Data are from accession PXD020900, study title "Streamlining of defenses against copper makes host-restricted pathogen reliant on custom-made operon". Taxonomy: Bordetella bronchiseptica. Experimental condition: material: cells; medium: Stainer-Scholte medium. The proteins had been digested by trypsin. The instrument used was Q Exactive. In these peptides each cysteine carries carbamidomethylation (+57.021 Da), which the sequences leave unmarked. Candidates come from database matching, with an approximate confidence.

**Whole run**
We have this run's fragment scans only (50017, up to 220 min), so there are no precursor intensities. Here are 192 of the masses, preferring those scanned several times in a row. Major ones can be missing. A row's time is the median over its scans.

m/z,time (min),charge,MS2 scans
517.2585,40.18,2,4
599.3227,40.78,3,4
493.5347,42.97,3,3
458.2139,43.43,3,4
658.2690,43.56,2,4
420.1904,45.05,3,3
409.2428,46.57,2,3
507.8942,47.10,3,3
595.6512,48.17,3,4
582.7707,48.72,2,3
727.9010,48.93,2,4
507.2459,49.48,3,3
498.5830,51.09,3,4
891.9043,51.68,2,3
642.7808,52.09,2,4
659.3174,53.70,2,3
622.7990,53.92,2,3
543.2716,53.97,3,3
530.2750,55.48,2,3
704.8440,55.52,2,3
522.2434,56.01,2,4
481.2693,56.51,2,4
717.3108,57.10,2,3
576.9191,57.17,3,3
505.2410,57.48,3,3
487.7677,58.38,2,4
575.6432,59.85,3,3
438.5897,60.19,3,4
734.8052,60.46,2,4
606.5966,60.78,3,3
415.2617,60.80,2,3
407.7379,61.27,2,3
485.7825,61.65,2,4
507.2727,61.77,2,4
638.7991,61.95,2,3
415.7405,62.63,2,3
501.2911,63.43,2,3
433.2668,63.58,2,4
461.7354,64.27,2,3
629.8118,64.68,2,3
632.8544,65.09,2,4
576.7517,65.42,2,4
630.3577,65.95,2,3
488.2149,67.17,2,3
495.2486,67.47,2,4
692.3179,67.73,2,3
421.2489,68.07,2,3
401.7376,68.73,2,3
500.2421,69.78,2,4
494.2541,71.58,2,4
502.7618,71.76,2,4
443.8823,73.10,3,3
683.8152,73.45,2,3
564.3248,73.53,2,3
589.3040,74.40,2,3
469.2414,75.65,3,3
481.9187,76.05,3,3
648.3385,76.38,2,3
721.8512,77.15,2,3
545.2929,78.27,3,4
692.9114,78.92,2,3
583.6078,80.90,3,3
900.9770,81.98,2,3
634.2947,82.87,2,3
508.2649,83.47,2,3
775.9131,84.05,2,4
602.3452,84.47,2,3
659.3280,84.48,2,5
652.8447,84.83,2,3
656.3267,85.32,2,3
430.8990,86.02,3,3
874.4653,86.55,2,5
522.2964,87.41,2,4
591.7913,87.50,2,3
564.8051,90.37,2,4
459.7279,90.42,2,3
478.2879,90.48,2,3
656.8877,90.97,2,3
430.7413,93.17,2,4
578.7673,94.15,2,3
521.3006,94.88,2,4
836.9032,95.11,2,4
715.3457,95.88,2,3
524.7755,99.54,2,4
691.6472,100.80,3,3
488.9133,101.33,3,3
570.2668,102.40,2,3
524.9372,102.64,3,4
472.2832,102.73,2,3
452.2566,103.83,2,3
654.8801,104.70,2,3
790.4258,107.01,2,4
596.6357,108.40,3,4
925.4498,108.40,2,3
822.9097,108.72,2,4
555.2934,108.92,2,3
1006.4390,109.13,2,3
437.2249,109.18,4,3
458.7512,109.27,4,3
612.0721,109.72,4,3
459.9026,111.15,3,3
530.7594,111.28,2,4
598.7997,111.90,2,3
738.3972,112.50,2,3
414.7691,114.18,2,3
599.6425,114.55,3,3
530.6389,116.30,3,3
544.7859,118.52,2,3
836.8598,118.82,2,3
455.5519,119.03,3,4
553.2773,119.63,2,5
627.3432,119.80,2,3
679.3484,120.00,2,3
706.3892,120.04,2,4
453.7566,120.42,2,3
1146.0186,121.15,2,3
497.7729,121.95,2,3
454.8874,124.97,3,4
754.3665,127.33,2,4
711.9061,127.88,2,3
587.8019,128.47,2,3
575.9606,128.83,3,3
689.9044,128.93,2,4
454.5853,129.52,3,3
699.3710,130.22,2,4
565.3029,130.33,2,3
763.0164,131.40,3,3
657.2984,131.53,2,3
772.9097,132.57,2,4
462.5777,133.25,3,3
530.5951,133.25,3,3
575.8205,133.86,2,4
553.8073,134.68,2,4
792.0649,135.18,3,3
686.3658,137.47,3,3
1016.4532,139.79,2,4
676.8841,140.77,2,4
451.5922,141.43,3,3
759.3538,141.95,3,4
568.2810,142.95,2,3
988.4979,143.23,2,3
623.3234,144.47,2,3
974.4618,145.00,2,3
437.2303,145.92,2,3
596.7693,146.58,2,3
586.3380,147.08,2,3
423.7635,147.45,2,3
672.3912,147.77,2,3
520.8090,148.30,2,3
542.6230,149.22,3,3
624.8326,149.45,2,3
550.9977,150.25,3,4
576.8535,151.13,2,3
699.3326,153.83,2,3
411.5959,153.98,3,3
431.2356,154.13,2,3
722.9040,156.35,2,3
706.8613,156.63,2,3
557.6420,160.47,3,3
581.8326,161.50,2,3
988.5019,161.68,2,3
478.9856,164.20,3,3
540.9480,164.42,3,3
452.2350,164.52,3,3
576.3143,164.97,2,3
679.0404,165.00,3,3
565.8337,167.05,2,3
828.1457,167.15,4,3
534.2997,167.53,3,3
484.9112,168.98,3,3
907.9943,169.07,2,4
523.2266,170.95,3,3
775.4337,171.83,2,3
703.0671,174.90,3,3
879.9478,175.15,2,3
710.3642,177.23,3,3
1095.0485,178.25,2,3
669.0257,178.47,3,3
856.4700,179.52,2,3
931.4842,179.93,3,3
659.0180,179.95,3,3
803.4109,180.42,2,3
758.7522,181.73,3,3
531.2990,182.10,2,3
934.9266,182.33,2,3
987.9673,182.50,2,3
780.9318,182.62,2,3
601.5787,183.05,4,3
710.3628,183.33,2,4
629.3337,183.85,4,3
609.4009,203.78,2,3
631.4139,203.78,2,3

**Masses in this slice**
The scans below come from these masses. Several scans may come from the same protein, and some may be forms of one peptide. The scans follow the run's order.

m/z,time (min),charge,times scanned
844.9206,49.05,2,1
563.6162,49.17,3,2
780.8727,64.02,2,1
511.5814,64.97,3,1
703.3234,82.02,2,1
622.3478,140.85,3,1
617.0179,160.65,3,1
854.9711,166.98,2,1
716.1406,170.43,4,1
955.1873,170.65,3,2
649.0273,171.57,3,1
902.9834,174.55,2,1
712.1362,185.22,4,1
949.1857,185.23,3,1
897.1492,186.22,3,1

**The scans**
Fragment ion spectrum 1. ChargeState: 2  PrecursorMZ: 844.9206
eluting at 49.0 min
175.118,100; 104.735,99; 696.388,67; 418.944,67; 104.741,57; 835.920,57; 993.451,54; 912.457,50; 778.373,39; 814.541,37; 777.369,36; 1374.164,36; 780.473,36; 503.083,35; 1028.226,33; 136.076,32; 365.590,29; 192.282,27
Matched peaks: 175.118 = y1, 696.388 = y5, 912.457 = y7, 777.369 = b7, 993.451 = b9, 835.920 = parent-H2O++
Candidates, best first: {"KGETVFDTDEHVRR": "low, 60%"}
Source protein: Thiolase (BB3364, A0A0H3LQV5), if the peptide is right

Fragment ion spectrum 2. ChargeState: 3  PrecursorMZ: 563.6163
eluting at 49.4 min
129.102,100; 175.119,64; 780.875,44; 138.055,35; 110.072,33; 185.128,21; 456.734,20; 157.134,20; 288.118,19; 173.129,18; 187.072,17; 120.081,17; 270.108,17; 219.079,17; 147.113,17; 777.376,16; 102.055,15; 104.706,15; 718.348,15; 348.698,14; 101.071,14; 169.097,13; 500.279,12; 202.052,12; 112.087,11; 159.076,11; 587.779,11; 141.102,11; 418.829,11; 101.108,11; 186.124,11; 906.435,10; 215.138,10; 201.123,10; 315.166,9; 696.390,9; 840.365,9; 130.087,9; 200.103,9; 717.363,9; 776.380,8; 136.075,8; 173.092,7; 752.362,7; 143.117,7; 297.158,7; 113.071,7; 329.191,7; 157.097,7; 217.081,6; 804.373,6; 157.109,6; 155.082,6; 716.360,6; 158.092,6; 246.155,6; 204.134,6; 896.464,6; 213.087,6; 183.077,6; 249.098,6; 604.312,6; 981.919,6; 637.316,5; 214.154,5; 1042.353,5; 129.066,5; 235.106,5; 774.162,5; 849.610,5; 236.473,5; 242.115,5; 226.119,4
Matched peaks: 175.119 = y1, 696.390 = y5, 348.698 = y5++, 456.734 = y7++, 587.779 = y9++, 637.316 = y10++, 752.362 = y12++, 780.875 = y13++, 186.124 = b2, 315.166 = b3, 777.376 = b7, 157.109 = y1-H2O, 158.092 = y1-NH3, 169.097 = b2-NH3, 297.158 = b3-H2O, 101.108 = a1, 270.108 = int(GET-H2O), 288.118 = int(GET), 102.055 = imm(E), 110.072 = imm(H), 112.087 = imm(R-NH3), 120.081 = imm(F)
Candidates, best first: {"KGETVFDTDEHVRR": "high, 99%"}
Source protein: Thiolase (BB3364, A0A0H3LQV5)

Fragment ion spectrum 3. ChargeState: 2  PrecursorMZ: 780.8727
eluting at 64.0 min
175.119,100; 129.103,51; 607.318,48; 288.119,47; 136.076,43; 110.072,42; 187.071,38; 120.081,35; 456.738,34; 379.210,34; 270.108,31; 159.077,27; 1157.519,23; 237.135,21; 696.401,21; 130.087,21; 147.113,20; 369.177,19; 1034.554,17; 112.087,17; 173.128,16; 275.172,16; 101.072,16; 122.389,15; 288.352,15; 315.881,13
Against scan 2, this peptide measures about 128.10 Da lighter. Shared peaks include that scan's y1 and y7++. Moved by the same mass: scan 2's b3 to 187.071 (b2 here).
Matched peaks: 175.119 = y1, 456.738 = y7++, 187.071 = b2, 288.119 = b3, 270.108 = b3-H2O, 369.177 = b4-H2O, 159.077 = a2, 237.135 = int(HV), 110.072 = imm(H), 112.087 = imm(R-NH3), 120.081 = imm(F)
Candidates, best first: {"GETVFDTDEHVRR": "fairly high, 90%"}
Source protein: Thiolase (BB3364, A0A0H3LQV5)

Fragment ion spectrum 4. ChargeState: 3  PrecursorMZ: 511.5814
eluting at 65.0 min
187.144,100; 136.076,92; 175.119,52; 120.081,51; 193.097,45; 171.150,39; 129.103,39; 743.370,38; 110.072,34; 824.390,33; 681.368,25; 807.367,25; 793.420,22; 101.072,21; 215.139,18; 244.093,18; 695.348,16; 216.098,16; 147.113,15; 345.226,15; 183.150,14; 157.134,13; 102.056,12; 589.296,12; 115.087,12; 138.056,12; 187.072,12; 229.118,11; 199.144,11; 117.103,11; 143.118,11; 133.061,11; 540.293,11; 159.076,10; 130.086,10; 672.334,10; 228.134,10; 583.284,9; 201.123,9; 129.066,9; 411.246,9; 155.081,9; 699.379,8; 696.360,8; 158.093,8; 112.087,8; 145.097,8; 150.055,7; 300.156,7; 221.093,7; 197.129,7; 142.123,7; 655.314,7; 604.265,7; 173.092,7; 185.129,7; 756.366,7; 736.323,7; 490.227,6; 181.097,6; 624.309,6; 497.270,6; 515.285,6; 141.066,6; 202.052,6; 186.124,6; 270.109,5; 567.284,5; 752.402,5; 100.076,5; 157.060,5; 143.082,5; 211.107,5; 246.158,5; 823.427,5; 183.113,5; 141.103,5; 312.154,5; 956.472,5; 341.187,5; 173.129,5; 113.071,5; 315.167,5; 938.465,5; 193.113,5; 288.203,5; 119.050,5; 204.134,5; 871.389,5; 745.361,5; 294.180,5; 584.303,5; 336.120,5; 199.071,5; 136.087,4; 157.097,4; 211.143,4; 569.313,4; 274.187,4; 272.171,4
Against scan 2, the neutral mass is about 156.10 Da lighter. Shared peaks include that scan's b2, b3 and y1. Shifted by that mass: that scan's y5 to 540.293 (y4 here).
Matched peaks: 175.119 = y1, 274.187 = y2, 411.246 = y3, 540.293 = y4, 655.314 = y5, 756.366 = y6, 871.389 = y7, 186.124 = b2, 315.167 = b3, 515.285 = b5, 158.093 = y1-NH3, 497.270 = b5-H2O, 102.056 = imm(E), 110.072 = imm(H), 112.087 = imm(R-NH3), 120.081 = imm(F)
Candidates, best first: {"KGETVFDTDEHVR": "high, 99%"}
Source protein: Thiolase (BB3364, A0A0H3LQV5)

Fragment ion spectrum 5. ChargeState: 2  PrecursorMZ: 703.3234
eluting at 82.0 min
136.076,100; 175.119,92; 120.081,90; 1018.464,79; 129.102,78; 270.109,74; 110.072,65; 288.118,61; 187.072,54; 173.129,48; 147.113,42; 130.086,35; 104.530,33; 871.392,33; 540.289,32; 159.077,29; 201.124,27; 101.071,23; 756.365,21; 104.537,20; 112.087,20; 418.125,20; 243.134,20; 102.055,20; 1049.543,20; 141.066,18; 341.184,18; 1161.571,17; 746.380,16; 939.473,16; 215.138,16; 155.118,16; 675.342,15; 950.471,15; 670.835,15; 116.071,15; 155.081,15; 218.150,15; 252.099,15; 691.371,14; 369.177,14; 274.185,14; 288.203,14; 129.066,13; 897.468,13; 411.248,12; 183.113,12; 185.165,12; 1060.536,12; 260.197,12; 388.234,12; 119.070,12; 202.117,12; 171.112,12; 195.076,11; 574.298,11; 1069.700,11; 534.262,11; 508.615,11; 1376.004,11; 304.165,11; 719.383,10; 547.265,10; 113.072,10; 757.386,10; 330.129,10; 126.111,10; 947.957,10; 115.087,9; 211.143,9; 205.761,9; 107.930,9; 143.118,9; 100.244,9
Matched peaks: 175.119 = y1, 274.185 = y2, 411.248 = y3, 540.289 = y4, 756.365 = y6, 871.392 = y7, 1018.464 = y8, 187.072 = b2, 288.118 = b3, 534.262 = b5, 270.109 = b3-H2O, 369.177 = b4-H2O, 159.077 = a2, 102.055 = imm(E), 110.072 = imm(H), 112.087 = imm(R-NH3), 120.081 = imm(F)
Candidates, best first: {"GETVFDTDEHVR isolated at M+1": "high, 99%"}
Source protein: Thiolase (BB3364, A0A0H3LQV5)

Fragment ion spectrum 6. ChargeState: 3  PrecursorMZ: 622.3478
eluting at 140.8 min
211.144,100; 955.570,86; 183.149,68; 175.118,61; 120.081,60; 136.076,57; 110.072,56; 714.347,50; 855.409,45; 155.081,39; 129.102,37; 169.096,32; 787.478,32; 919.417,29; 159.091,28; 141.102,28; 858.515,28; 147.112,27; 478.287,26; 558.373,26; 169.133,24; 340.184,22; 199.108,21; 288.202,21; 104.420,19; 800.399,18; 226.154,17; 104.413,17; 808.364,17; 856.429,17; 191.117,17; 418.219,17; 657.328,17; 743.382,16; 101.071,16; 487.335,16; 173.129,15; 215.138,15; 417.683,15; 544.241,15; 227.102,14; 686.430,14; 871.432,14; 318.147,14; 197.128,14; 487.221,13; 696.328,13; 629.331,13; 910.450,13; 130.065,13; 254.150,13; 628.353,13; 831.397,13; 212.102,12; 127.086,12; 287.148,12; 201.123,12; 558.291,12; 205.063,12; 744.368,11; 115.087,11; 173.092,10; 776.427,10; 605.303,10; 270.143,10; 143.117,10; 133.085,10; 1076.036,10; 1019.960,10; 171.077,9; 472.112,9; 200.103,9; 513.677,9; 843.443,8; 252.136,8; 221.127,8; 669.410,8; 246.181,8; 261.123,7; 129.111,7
Matched peaks: 175.118 = y1, 487.335 = y4, 558.373 = y5, 686.430 = y6, 787.478 = y7, 858.515 = y8, 955.570 = y9, 478.287 = y9++, 227.102 = b2, 340.184 = b3, 487.221 = b4, 544.241 = b5, 657.328 = b6, 714.347 = b7, 669.410 = y6-NH3, 199.108 = a2, 629.331 = a6, 252.136 = int(PAT-H2O), 254.150 = int(GPV), 270.143 = int(PAT), 318.147 = int(IM(ox)G), 101.071 = imm(Q)
Candidates, best first: {"PEIM(ox)GIGPVPATQAALKR": "high, 99%"}
Source protein: Thiolase (BB3364, A0A0H3LQV5)

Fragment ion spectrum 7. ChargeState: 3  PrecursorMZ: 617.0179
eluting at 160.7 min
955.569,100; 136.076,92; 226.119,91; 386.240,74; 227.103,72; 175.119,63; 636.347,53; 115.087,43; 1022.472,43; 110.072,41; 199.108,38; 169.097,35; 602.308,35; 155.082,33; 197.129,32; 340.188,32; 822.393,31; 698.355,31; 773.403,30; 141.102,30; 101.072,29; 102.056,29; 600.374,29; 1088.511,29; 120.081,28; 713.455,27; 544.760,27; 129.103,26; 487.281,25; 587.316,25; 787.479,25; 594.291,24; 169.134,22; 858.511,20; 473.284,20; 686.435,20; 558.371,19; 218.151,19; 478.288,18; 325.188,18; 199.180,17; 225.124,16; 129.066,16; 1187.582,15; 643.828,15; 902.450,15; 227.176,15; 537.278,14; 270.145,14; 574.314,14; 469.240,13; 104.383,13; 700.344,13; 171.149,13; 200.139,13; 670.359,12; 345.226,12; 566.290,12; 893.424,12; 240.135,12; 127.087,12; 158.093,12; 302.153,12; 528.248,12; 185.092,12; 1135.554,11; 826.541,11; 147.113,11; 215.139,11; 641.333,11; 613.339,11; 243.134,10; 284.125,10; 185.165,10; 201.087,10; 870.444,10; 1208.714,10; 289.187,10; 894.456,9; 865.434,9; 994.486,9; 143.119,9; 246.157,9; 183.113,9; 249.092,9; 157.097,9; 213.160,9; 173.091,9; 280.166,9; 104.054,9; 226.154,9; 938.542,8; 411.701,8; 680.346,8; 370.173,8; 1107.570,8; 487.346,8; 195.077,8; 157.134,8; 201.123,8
Compared with scan 6, the neutral mass is about 15.99 Da lighter. Recurring here: that scan's b3, y1, y5, y6, y7, y8, y9 and y9++. Shifted by that mass: scan 6's b5 to 528.248, b6 to 641.333, b7 to 698.355.
Matched peaks: 175.119 = y1, 558.371 = y5, 686.435 = y6, 787.479 = y7, 858.511 = y8, 955.569 = y9, 478.288 = y9++, 1208.714 = y12, 227.103 = b2, 340.188 = b3, 528.248 = b5, 641.333 = b6, 698.355 = b7, 158.093 = y1-NH3, 200.139 = y3-NH3++, 938.542 = y9-NH3, 680.346 = b7-H2O, 199.108 = a2, 613.339 = a6, 670.359 = a7, 270.145 = int(PAT), 302.153 = int(IMG), 325.188 = int(GIGP), 469.240 = int(PATQA), 101.072 = imm(Q), 102.056 = imm(E), 104.054 = imm(M)
Candidates, best first: {"PEIMGIGPVPATQAALKR": "high, 99%"}
Source protein: Thiolase (BB3364, A0A0H3LQV5)

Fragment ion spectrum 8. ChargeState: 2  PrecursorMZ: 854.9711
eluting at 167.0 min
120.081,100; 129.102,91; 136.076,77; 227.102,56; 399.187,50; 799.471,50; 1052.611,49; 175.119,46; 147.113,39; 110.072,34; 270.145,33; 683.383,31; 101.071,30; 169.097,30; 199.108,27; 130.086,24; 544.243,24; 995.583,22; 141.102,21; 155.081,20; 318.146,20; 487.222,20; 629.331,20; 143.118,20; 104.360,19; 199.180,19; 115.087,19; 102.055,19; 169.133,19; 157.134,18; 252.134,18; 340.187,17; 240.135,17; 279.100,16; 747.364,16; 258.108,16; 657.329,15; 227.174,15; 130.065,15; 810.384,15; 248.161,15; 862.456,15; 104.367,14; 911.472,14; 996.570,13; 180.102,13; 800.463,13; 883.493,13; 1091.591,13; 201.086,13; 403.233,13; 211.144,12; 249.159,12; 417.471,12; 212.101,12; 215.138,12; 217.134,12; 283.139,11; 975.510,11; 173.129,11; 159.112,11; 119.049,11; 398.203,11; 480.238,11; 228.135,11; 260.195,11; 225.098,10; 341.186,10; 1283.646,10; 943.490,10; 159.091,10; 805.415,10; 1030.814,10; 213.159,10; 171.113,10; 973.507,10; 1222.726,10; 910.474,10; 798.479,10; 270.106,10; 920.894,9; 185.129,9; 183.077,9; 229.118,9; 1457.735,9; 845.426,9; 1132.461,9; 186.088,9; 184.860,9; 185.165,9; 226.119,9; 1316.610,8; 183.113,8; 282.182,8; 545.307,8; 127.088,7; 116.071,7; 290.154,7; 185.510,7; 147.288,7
Compared with scan 6, this peptide measures about 156.09 Da lighter. Shared peaks include that scan's b2, b3, b4, b5 and b6. Moved by the same mass: that scan's y9 to 799.471 (y8 here).
Matched peaks: 147.113 = y1, 260.195 = y2, 799.471 = y8, 995.583 = y10, 1052.611 = y11, 1222.726 = y13, 227.102 = b2, 340.187 = b3, 487.222 = b4, 544.243 = b5, 657.329 = b6, 910.474 = b9, 129.102 = y1-H2O, 130.086 = y1-NH3, 199.108 = a2, 629.331 = a6, 228.135 = int(GIG), 252.134 = int(PAT-H2O), 270.145 = int(PAT), 318.146 = int(IM(ox)G), 398.203 = int(PATQ), 101.071 = imm(Q), 102.055 = imm(E)
Candidates, best first: {"PEIM(ox)GIGPVPATQAALK": "high, 99%"}
Source protein: Thiolase (BB3364, A0A0H3LQV5)

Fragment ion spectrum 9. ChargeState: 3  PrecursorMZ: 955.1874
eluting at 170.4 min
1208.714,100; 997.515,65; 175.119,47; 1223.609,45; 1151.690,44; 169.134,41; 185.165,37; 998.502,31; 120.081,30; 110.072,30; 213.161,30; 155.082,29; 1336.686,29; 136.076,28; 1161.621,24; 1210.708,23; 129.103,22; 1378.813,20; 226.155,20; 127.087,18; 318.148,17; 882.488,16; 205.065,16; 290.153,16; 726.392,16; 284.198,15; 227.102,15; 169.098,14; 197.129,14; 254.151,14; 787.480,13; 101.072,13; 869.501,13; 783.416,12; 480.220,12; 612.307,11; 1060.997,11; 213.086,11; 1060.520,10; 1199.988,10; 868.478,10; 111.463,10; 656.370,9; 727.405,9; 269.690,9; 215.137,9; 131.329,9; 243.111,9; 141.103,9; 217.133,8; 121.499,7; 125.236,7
Matched peaks: 175.119 = y1, 787.480 = y7, 1151.690 = y11, 1208.714 = y12, 1378.813 = y14, 213.161 = b2, 284.198 = b3, 726.392 = b7, 783.416 = b8, 882.488 = b9, 997.515 = b10, 1223.609 = b12, 612.307 = b12++, 1336.686 = b13, 185.165 = a2, 127.087 = int(GP-CO), 141.103 = int(PA-CO), 155.082 = int(GP), 169.098 = int(PA), 169.134 = int(PV-CO), 197.129 = int(PV), 205.065 = int(M(ox)G), 213.086 = int(DP), 227.102 = int(PE), 254.151 = int(GPV), 318.148 = int(IM(ox)G), 101.072 = imm(Q), 110.072 = imm(H), 136.076 = imm(Y)
Candidates, best first: {"LVAYAHAGVDPEIM(ox)GIGPVPATQAALKR isolated at M+2": "fairly high, 90%"}
Source protein: Thiolase (BB3364, A0A0H3LQV5)

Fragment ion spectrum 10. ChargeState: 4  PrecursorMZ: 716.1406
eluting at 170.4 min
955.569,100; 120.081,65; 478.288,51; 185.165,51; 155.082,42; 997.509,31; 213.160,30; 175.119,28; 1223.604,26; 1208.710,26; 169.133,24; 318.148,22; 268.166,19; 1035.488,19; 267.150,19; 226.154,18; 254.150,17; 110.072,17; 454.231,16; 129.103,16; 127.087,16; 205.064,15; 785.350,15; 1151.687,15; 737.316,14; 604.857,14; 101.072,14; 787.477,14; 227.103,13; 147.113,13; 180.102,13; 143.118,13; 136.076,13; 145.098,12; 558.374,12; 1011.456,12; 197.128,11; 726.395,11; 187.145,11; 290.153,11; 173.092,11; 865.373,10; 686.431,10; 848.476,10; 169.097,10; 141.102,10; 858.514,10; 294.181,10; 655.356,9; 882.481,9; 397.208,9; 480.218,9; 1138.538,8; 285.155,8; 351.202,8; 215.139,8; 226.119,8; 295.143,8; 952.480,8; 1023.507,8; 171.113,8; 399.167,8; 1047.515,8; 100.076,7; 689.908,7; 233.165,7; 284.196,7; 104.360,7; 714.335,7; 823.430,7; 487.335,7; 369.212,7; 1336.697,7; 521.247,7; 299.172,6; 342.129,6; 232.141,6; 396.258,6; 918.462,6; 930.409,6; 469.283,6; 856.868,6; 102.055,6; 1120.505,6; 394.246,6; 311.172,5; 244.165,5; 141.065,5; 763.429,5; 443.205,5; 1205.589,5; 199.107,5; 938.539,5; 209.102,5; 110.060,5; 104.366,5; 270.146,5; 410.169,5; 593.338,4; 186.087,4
Relative to scan 6, the neutral mass is about 996.51 Da heavier. Shared peaks include that scan's y1, y4, y5, y6, y7, y8, y9 and y9++. Moved by the same mass: scan 6's b2 to 1223.604 (b12 here), b3 to 1336.697 (b13 here).
Matched peaks: 175.119 = y1, 487.335 = y4, 558.374 = y5, 686.431 = y6, 787.477 = y7, 394.246 = y7++, 858.514 = y8, 955.569 = y9, 478.288 = y9++, 1151.687 = y11, 1208.710 = y12, 604.857 = y12++, 689.908 = y14++, 763.429 = y15++, 213.160 = b2, 284.196 = b3, 655.356 = b6, 726.395 = b7, 882.481 = b9, 997.509 = b10, 1223.604 = b12, 1336.697 = b13, 938.539 = y9-NH3, 469.283 = y9-H2O++, 1205.589 = b12-H2O, 185.165 = a2, 127.087 = int(GP-CO), 141.102 = int(PA-CO), 143.118 = int(VA-CO), 145.098 = int(AT-CO), 155.082 = int(GP), 169.097 = int(PA), 169.133 = int(PV-CO), 171.113 = int(VA), 173.092 = int(AT), 197.128 = int(PV), 199.107 = int(PE-CO), 205.064 = int(M(ox)G), 209.102 = int(AH), 227.103 = int(PE), 254.150 = int(GPV), 268.166 = int(IGP), 270.146 = int(PAT), 294.181 = int(PVP), 318.148 = int(IM(ox)G), 342.129 = int(DPE), 351.202 = int(GPVP), 369.212 = int(VPAT), 443.205 = int(AYAH), 101.072 = imm(Q), 102.055 = imm(E), 110.072 = imm(H), 136.076 = imm(Y)
Candidates, best first: {"LVAYAHAGVDPEIM(ox)GIGPVPATQAALKR": "high, 99%"}
Source protein: Thiolase (BB3364, A0A0H3LQV5)
Another precursor seems to contribute: FFDAETEALYAR, charge 2, m/z 716.84; its peaks: 295.143 = b2, 410.169 = b3, 593.338 = y5, 823.430 = y7, 1023.507 = y9, 1138.538 = y10

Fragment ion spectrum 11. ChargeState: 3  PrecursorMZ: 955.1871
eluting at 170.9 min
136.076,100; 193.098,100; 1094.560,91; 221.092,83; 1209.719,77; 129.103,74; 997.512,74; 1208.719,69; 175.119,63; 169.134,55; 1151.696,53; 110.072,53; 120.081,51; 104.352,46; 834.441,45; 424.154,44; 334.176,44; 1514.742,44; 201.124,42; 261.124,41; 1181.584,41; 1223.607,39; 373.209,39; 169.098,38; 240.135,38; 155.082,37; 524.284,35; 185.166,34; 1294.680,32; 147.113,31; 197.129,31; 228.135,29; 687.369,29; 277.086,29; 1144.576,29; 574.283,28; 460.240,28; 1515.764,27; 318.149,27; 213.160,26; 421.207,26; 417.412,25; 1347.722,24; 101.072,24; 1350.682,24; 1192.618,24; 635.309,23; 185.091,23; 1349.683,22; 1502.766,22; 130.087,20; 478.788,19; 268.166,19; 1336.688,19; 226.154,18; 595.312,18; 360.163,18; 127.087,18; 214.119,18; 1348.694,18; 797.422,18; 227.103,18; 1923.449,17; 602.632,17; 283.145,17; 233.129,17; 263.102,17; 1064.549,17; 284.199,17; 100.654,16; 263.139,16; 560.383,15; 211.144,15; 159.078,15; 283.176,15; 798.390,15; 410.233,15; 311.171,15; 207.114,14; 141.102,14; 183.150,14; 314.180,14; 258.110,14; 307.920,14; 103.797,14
Matched peaks: 175.119 = y1, 1151.696 = y11, 1208.719 = y12, 213.160 = b2, 284.199 = b3, 997.512 = b10, 1094.560 = b11, 1223.607 = b12, 1336.688 = b13, 185.166 = a2, 228.135 = int(AGV), 268.166 = int(IGP), 318.149 = int(IM(ox)G), 334.176 = int(VAY), 101.072 = imm(Q), 110.072 = imm(H), 136.076 = imm(Y), 1209.719 = y12 isotope
Candidates, best first: {"LVAYAHAGVDPEIM(ox)GIGPVPATQAALKR isolated at M+2": "fairly high, 90%"}
Source protein: Thiolase (BB3364, A0A0H3LQV5)

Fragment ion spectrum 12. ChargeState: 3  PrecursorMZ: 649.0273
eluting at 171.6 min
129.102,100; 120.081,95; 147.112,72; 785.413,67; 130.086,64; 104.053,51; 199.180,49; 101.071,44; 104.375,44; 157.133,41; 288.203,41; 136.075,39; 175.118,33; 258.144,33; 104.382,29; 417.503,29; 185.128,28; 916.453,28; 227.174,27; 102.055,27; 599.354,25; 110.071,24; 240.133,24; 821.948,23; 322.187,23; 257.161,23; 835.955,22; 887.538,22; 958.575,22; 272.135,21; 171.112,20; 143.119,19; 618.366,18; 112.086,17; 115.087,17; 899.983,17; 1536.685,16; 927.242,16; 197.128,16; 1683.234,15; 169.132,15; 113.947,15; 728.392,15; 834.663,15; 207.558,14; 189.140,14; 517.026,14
Matched peaks: 147.112 = y1, 618.366 = y5, 887.538 = y7, 958.575 = y8, 272.135 = b2, 599.354 = b5, 728.392 = b6, 785.413 = b7, 916.453 = b8, 835.955 = b15++, 899.983 = b16++, 129.102 = y1-H2O, 130.086 = y1-NH3, 257.161 = y2-H2O, 258.144 = y2-NH3, 101.071 = imm(Q), 102.055 = imm(E), 104.053 = imm(M), 112.086 = imm(R-NH3), 120.081 = imm(F)
Candidates, best first: {"RDITIEGMAALRPVFQK": "high, 99%"}
Source protein: Thiolase (BB3364, A0A0H3LQV5)

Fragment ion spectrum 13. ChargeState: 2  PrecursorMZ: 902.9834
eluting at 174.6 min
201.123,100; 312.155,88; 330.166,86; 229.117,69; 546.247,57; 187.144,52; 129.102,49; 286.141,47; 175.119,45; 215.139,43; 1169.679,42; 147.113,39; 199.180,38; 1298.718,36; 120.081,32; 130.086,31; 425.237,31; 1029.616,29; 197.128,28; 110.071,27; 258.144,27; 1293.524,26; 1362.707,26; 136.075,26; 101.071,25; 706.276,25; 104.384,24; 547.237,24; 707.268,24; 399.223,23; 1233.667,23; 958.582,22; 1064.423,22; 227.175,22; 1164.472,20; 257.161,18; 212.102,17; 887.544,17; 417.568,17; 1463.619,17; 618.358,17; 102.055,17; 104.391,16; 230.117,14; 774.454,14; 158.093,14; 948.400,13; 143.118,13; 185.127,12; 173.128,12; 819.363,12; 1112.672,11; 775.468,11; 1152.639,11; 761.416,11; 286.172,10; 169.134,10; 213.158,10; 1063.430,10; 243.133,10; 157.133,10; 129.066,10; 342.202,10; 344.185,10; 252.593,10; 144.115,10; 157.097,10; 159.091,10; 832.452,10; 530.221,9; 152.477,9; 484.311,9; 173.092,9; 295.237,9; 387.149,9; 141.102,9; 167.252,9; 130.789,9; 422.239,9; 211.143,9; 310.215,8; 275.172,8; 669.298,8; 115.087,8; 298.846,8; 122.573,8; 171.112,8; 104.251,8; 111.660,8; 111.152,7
Compared with scan 12, this peptide measures about 140.11 Da lighter. Recurring here: scan 12's y1, y5, y7 and y8.
Matched peaks: 147.113 = y1, 275.172 = y2, 422.239 = y3, 618.358 = y5, 774.454 = y6, 887.544 = y7, 958.582 = y8, 1029.616 = y9, 1233.667 = y11, 1362.707 = y12, 229.117 = b2, 330.166 = b3, 129.102 = y1-H2O, 130.086 = y1-NH3, 257.161 = y2-H2O, 258.144 = y2-NH3, 1169.679 = y11-CH4SO, 1298.718 = y12-CH4SO, 312.155 = b3-H2O, 425.237 = b4-H2O, 201.123 = a2, 101.071 = imm(Q), 102.055 = imm(E), 120.081 = imm(F)
Candidates, best first: {"DITIEGM(ox)AALRPVFQK": "high, 99%"}
Source protein: Thiolase (BB3364, A0A0H3LQV5)

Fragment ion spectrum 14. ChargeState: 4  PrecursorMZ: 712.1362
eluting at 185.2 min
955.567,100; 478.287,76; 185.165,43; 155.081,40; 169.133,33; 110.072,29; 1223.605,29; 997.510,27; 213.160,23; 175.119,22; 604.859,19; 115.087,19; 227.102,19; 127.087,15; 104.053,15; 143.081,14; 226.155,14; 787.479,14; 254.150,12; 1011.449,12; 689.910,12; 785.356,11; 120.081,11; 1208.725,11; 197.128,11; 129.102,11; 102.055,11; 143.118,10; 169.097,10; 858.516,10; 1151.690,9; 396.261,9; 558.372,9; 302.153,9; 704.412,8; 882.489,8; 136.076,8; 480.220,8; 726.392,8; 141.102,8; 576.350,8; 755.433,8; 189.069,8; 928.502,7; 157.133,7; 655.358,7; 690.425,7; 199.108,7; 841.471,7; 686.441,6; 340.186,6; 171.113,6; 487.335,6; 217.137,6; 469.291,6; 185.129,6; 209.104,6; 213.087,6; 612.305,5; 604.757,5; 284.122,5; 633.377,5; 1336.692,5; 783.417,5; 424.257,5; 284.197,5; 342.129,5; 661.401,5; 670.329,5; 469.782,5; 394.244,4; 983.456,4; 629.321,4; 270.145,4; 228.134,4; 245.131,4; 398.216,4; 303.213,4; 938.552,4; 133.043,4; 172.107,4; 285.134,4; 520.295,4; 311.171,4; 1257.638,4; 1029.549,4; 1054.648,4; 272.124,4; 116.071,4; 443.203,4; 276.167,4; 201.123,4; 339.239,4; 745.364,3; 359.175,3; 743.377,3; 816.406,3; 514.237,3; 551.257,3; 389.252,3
Against scan 10, this peptide measures about 16.02 Da lighter. Recurring here: scan 10's y7, y7++, y8, y9, y9++, y11, y12++ and y14++. Moved by the same mass, divided by the ion's charge: scan 10's y15++ to 755.433.
Matched peaks: 175.119 = y1, 303.213 = y2, 487.335 = y4, 558.372 = y5, 787.479 = y7, 394.244 = y7++, 858.516 = y8, 955.567 = y9, 478.287 = y9++, 1151.690 = y11, 576.350 = y11++, 604.859 = y12++, 661.401 = y13++, 689.910 = y14++, 755.433 = y15++, 213.160 = b2, 284.197 = b3, 655.358 = b6, 726.392 = b7, 783.417 = b8, 882.489 = b9, 997.510 = b10, 1223.605 = b12, 612.305 = b12++, 1336.692 = b13, 185.165 = a2, 115.087 = int(AA-CO), 127.087 = int(GP-CO), 141.102 = int(PA-CO), 143.081 = int(AA), 143.118 = int(VA-CO), 155.081 = int(GP), 157.133 = int(AL-CO), 169.097 = int(PA), 169.133 = int(PV-CO), 171.113 = int(VA), 185.129 = int(AL), 189.069 = int(MG), 197.128 = int(PV), 199.108 = int(PE-CO), 209.104 = int(AH), 213.087 = int(DP), 217.137 = int(IM-CO), 227.102 = int(PE), 228.134 = int(AGV), 245.131 = int(IM), 254.150 = int(GPV), 270.145 = int(PAT), 272.124 = int(GVD), 302.153 = int(IMG), 340.186 = int(PEI), 342.129 = int(DPE), 359.175 = int(MGIG), 443.203 = int(AYAH), 102.055 = imm(E), 104.053 = imm(M), 110.072 = imm(H), 136.076 = imm(Y)
Candidates, best first: {"LVAYAHAGVDPEIMGIGPVPATQAALKR": "fairly high, 90%"}
Source protein: Thiolase (BB3364, A0A0H3LQV5)

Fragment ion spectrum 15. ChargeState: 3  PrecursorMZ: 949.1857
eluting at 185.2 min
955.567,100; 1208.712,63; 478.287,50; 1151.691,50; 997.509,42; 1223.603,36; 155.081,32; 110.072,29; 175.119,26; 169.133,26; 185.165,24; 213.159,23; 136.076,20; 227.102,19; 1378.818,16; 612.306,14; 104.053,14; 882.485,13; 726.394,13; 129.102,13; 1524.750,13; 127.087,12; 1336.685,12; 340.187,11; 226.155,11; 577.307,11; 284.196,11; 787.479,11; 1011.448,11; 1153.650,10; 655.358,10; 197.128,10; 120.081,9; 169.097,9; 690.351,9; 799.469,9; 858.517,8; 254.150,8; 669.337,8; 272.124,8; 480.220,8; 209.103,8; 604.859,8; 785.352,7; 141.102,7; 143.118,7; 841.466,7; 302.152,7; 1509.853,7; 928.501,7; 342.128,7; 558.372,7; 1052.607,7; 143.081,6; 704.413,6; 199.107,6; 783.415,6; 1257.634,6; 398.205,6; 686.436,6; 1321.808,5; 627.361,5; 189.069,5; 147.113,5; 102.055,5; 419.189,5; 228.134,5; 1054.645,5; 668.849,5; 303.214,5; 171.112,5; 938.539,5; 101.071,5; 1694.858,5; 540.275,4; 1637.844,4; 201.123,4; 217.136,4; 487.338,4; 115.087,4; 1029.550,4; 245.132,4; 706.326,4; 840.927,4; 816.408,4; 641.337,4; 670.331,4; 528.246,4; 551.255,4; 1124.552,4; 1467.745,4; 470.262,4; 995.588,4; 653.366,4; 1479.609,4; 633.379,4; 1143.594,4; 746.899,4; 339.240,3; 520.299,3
Same neutral mass as scan 14, at another charge and at about the same time. Shared peaks include scan 14's y4, y5, y7, y8, y9, y9++, y11 and y12++.
Matched peaks: 175.119 = y1, 303.214 = y2, 487.338 = y4, 558.372 = y5, 686.436 = y6, 787.479 = y7, 858.517 = y8, 955.567 = y9, 478.287 = y9++, 1054.645 = y10, 1151.691 = y11, 1208.712 = y12, 604.859 = y12++, 1321.808 = y13, 1378.818 = y14, 1509.853 = y15, 213.159 = b2, 284.196 = b3, 655.358 = b6, 726.394 = b7, 783.415 = b8, 882.485 = b9, 997.509 = b10, 1223.603 = b12, 612.306 = b12++, 1336.685 = b13, 668.849 = b13++, 1467.745 = b14, 1524.750 = b15, 1637.844 = b16, 1694.858 = b17, 938.539 = y9-NH3, 185.165 = a2, 627.361 = a6, 115.087 = int(AA-CO), 127.087 = int(GP-CO), 141.102 = int(PA-CO), 143.081 = int(AA), 143.118 = int(VA-CO), 155.081 = int(GP), 169.097 = int(PA), 169.133 = int(PV-CO), 171.112 = int(VA), 189.069 = int(MG), 197.128 = int(PV), 199.107 = int(PE-CO), 209.103 = int(AH), 217.136 = int(IM-CO), 227.102 = int(PE), 228.134 = int(AGV), 245.132 = int(IM), 254.150 = int(GPV), 272.124 = int(GVD), 302.152 = int(IMG), 340.187 = int(PEI), 342.128 = int(DPE), 398.205 = int(PATQ), 528.246 = int(PEIMG), 540.275 = int(PATQAA), 641.337 = int(PEIMGI), 101.071 = imm(Q), 102.055 = imm(E), 104.053 = imm(M), 110.072 = imm(H), 136.076 = imm(Y)
Candidates, best first: {"LVAYAHAGVDPEIMGIGPVPATQAALKR": "high, 99%"}
Source protein: Thiolase (BB3364, A0A0H3LQV5)

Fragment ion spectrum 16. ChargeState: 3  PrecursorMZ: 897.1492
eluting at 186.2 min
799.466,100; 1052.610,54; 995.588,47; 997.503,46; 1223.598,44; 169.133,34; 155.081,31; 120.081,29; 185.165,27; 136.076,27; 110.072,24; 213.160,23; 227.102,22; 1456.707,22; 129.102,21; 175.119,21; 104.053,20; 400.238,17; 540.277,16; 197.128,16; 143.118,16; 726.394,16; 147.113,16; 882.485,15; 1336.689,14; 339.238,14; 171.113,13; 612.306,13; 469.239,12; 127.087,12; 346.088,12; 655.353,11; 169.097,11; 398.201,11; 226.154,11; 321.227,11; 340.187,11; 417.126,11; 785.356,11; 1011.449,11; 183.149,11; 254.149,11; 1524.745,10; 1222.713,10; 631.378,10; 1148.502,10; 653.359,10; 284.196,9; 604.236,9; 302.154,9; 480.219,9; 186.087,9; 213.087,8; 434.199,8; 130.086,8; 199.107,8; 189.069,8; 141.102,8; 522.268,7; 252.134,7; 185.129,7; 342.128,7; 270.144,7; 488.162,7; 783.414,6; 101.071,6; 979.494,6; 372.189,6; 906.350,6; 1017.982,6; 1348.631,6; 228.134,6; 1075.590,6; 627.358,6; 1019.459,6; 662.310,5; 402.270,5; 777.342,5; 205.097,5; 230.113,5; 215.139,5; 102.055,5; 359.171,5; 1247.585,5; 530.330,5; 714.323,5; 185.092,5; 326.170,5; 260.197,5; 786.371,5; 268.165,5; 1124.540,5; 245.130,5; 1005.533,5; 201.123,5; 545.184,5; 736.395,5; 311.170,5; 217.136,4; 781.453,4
Against scan 14, the neutral mass is about 156.09 Da lighter. Recurring here: that scan's b6, b7, b8, b9, b10, b12, b12++ and b13. Moved by the same mass, divided by the ion's charge: scan 14's y7 to 631.378 (y6 here), y9 to 799.466 (y8 here), y9++ to 400.238 (y8++ here), y11 to 995.588 (y10 here).
Matched peaks: 147.113 = y1, 260.197 = y2, 402.270 = y4, 530.330 = y5, 631.378 = y6, 799.466 = y8, 400.238 = y8++, 995.588 = y10, 1052.610 = y11, 1222.713 = y13, 213.160 = b2, 284.196 = b3, 655.353 = b6, 726.394 = b7, 783.414 = b8, 882.485 = b9, 997.503 = b10, 1223.598 = b12, 612.306 = b12++, 1336.689 = b13, 1524.745 = b15, 129.102 = y1-H2O, 130.086 = y1-NH3, 781.453 = y8-H2O, 979.494 = b10-H2O, 185.165 = a2, 627.358 = a6, 127.087 = int(GP-CO), 141.102 = int(PA-CO), 143.118 = int(VA-CO), 155.081 = int(GP), 169.097 = int(PA), 169.133 = int(PV-CO), 171.113 = int(VA), 185.092 = int(DP-CO), 185.129 = int(AL), 189.069 = int(MG), 197.128 = int(PV), 199.107 = int(PE-CO), 213.087 = int(DP), 217.136 = int(IM-CO), 227.102 = int(PE), 228.134 = int(AGV), 230.113 = int(TQ), 245.130 = int(IM), 252.134 = int(PAT-H2O), 254.149 = int(GPV), 268.165 = int(IGP), 270.144 = int(PAT), 302.154 = int(IMG), 340.187 = int(PEI), 342.128 = int(DPE), 372.189 = int(ATQA), 398.201 = int(PATQ), 469.239 = int(PATQA), 540.277 = int(PATQAA), 101.071 = imm(Q), 102.055 = imm(E), 104.053 = imm(M), 110.072 = imm(H), 136.076 = imm(Y)
Candidates, best first: {"LVAYAHAGVDPEIMGIGPVPATQAALK": "high, 99%"}
Source protein: Thiolase (BB3364, A0A0H3LQV5)

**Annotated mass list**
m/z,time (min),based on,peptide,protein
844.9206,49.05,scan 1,KGETVFDTDEHVRR (uncertain),"Thiolase (A0A0H3LQV5), if the peptide is right"
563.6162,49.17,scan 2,KGETVFDTDEHVRR,Thiolase (A0A0H3LQV5)
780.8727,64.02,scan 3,GETVFDTDEHVRR,Thiolase (A0A0H3LQV5)
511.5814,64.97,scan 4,KGETVFDTDEHVR,Thiolase (A0A0H3LQV5)
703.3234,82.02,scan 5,GETVFDTDEHVR isolated at M+1,Thiolase (A0A0H3LQV5)
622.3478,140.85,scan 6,PEIM(ox)GIGPVPATQAALKR,Thiolase (A0A0H3LQV5)
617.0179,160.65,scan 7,PEIMGIGPVPATQAALKR,Thiolase (A0A0H3LQV5)
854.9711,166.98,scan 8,PEIM(ox)GIGPVPATQAALK,Thiolase (A0A0H3LQV5)
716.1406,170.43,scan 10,LVAYAHAGVDPEIM(ox)GIGPVPATQAALKR,Thiolase (A0A0H3LQV5)
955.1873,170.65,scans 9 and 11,LVAYAHAGVDPEIM(ox)GIGPVPATQAALKR isolated at M+2,Thiolase (A0A0H3LQV5)
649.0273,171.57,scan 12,RDITIEGMAALRPVFQK,Thiolase (A0A0H3LQV5)
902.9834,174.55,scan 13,DITIEGM(ox)AALRPVFQK,Thiolase (A0A0H3LQV5)
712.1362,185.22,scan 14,LVAYAHAGVDPEIMGIGPVPATQAALKR,Thiolase (A0A0H3LQV5)
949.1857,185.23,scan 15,LVAYAHAGVDPEIMGIGPVPATQAALKR,Thiolase (A0A0H3LQV5)
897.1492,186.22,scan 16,LVAYAHAGVDPEIMGIGPVPATQAALK,Thiolase (A0A0H3LQV5)

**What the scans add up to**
- Scans 2, 3, 4, 5, 6, 7, 8, 9, 10, 11, 12, 13, 14, 15 and 16: 10 peptides of Thiolase (BB3364, A0A0H3LQV5). These scans cover residues 216-245 and 284-311 of its 401 residues. Scan 1 may belong here too.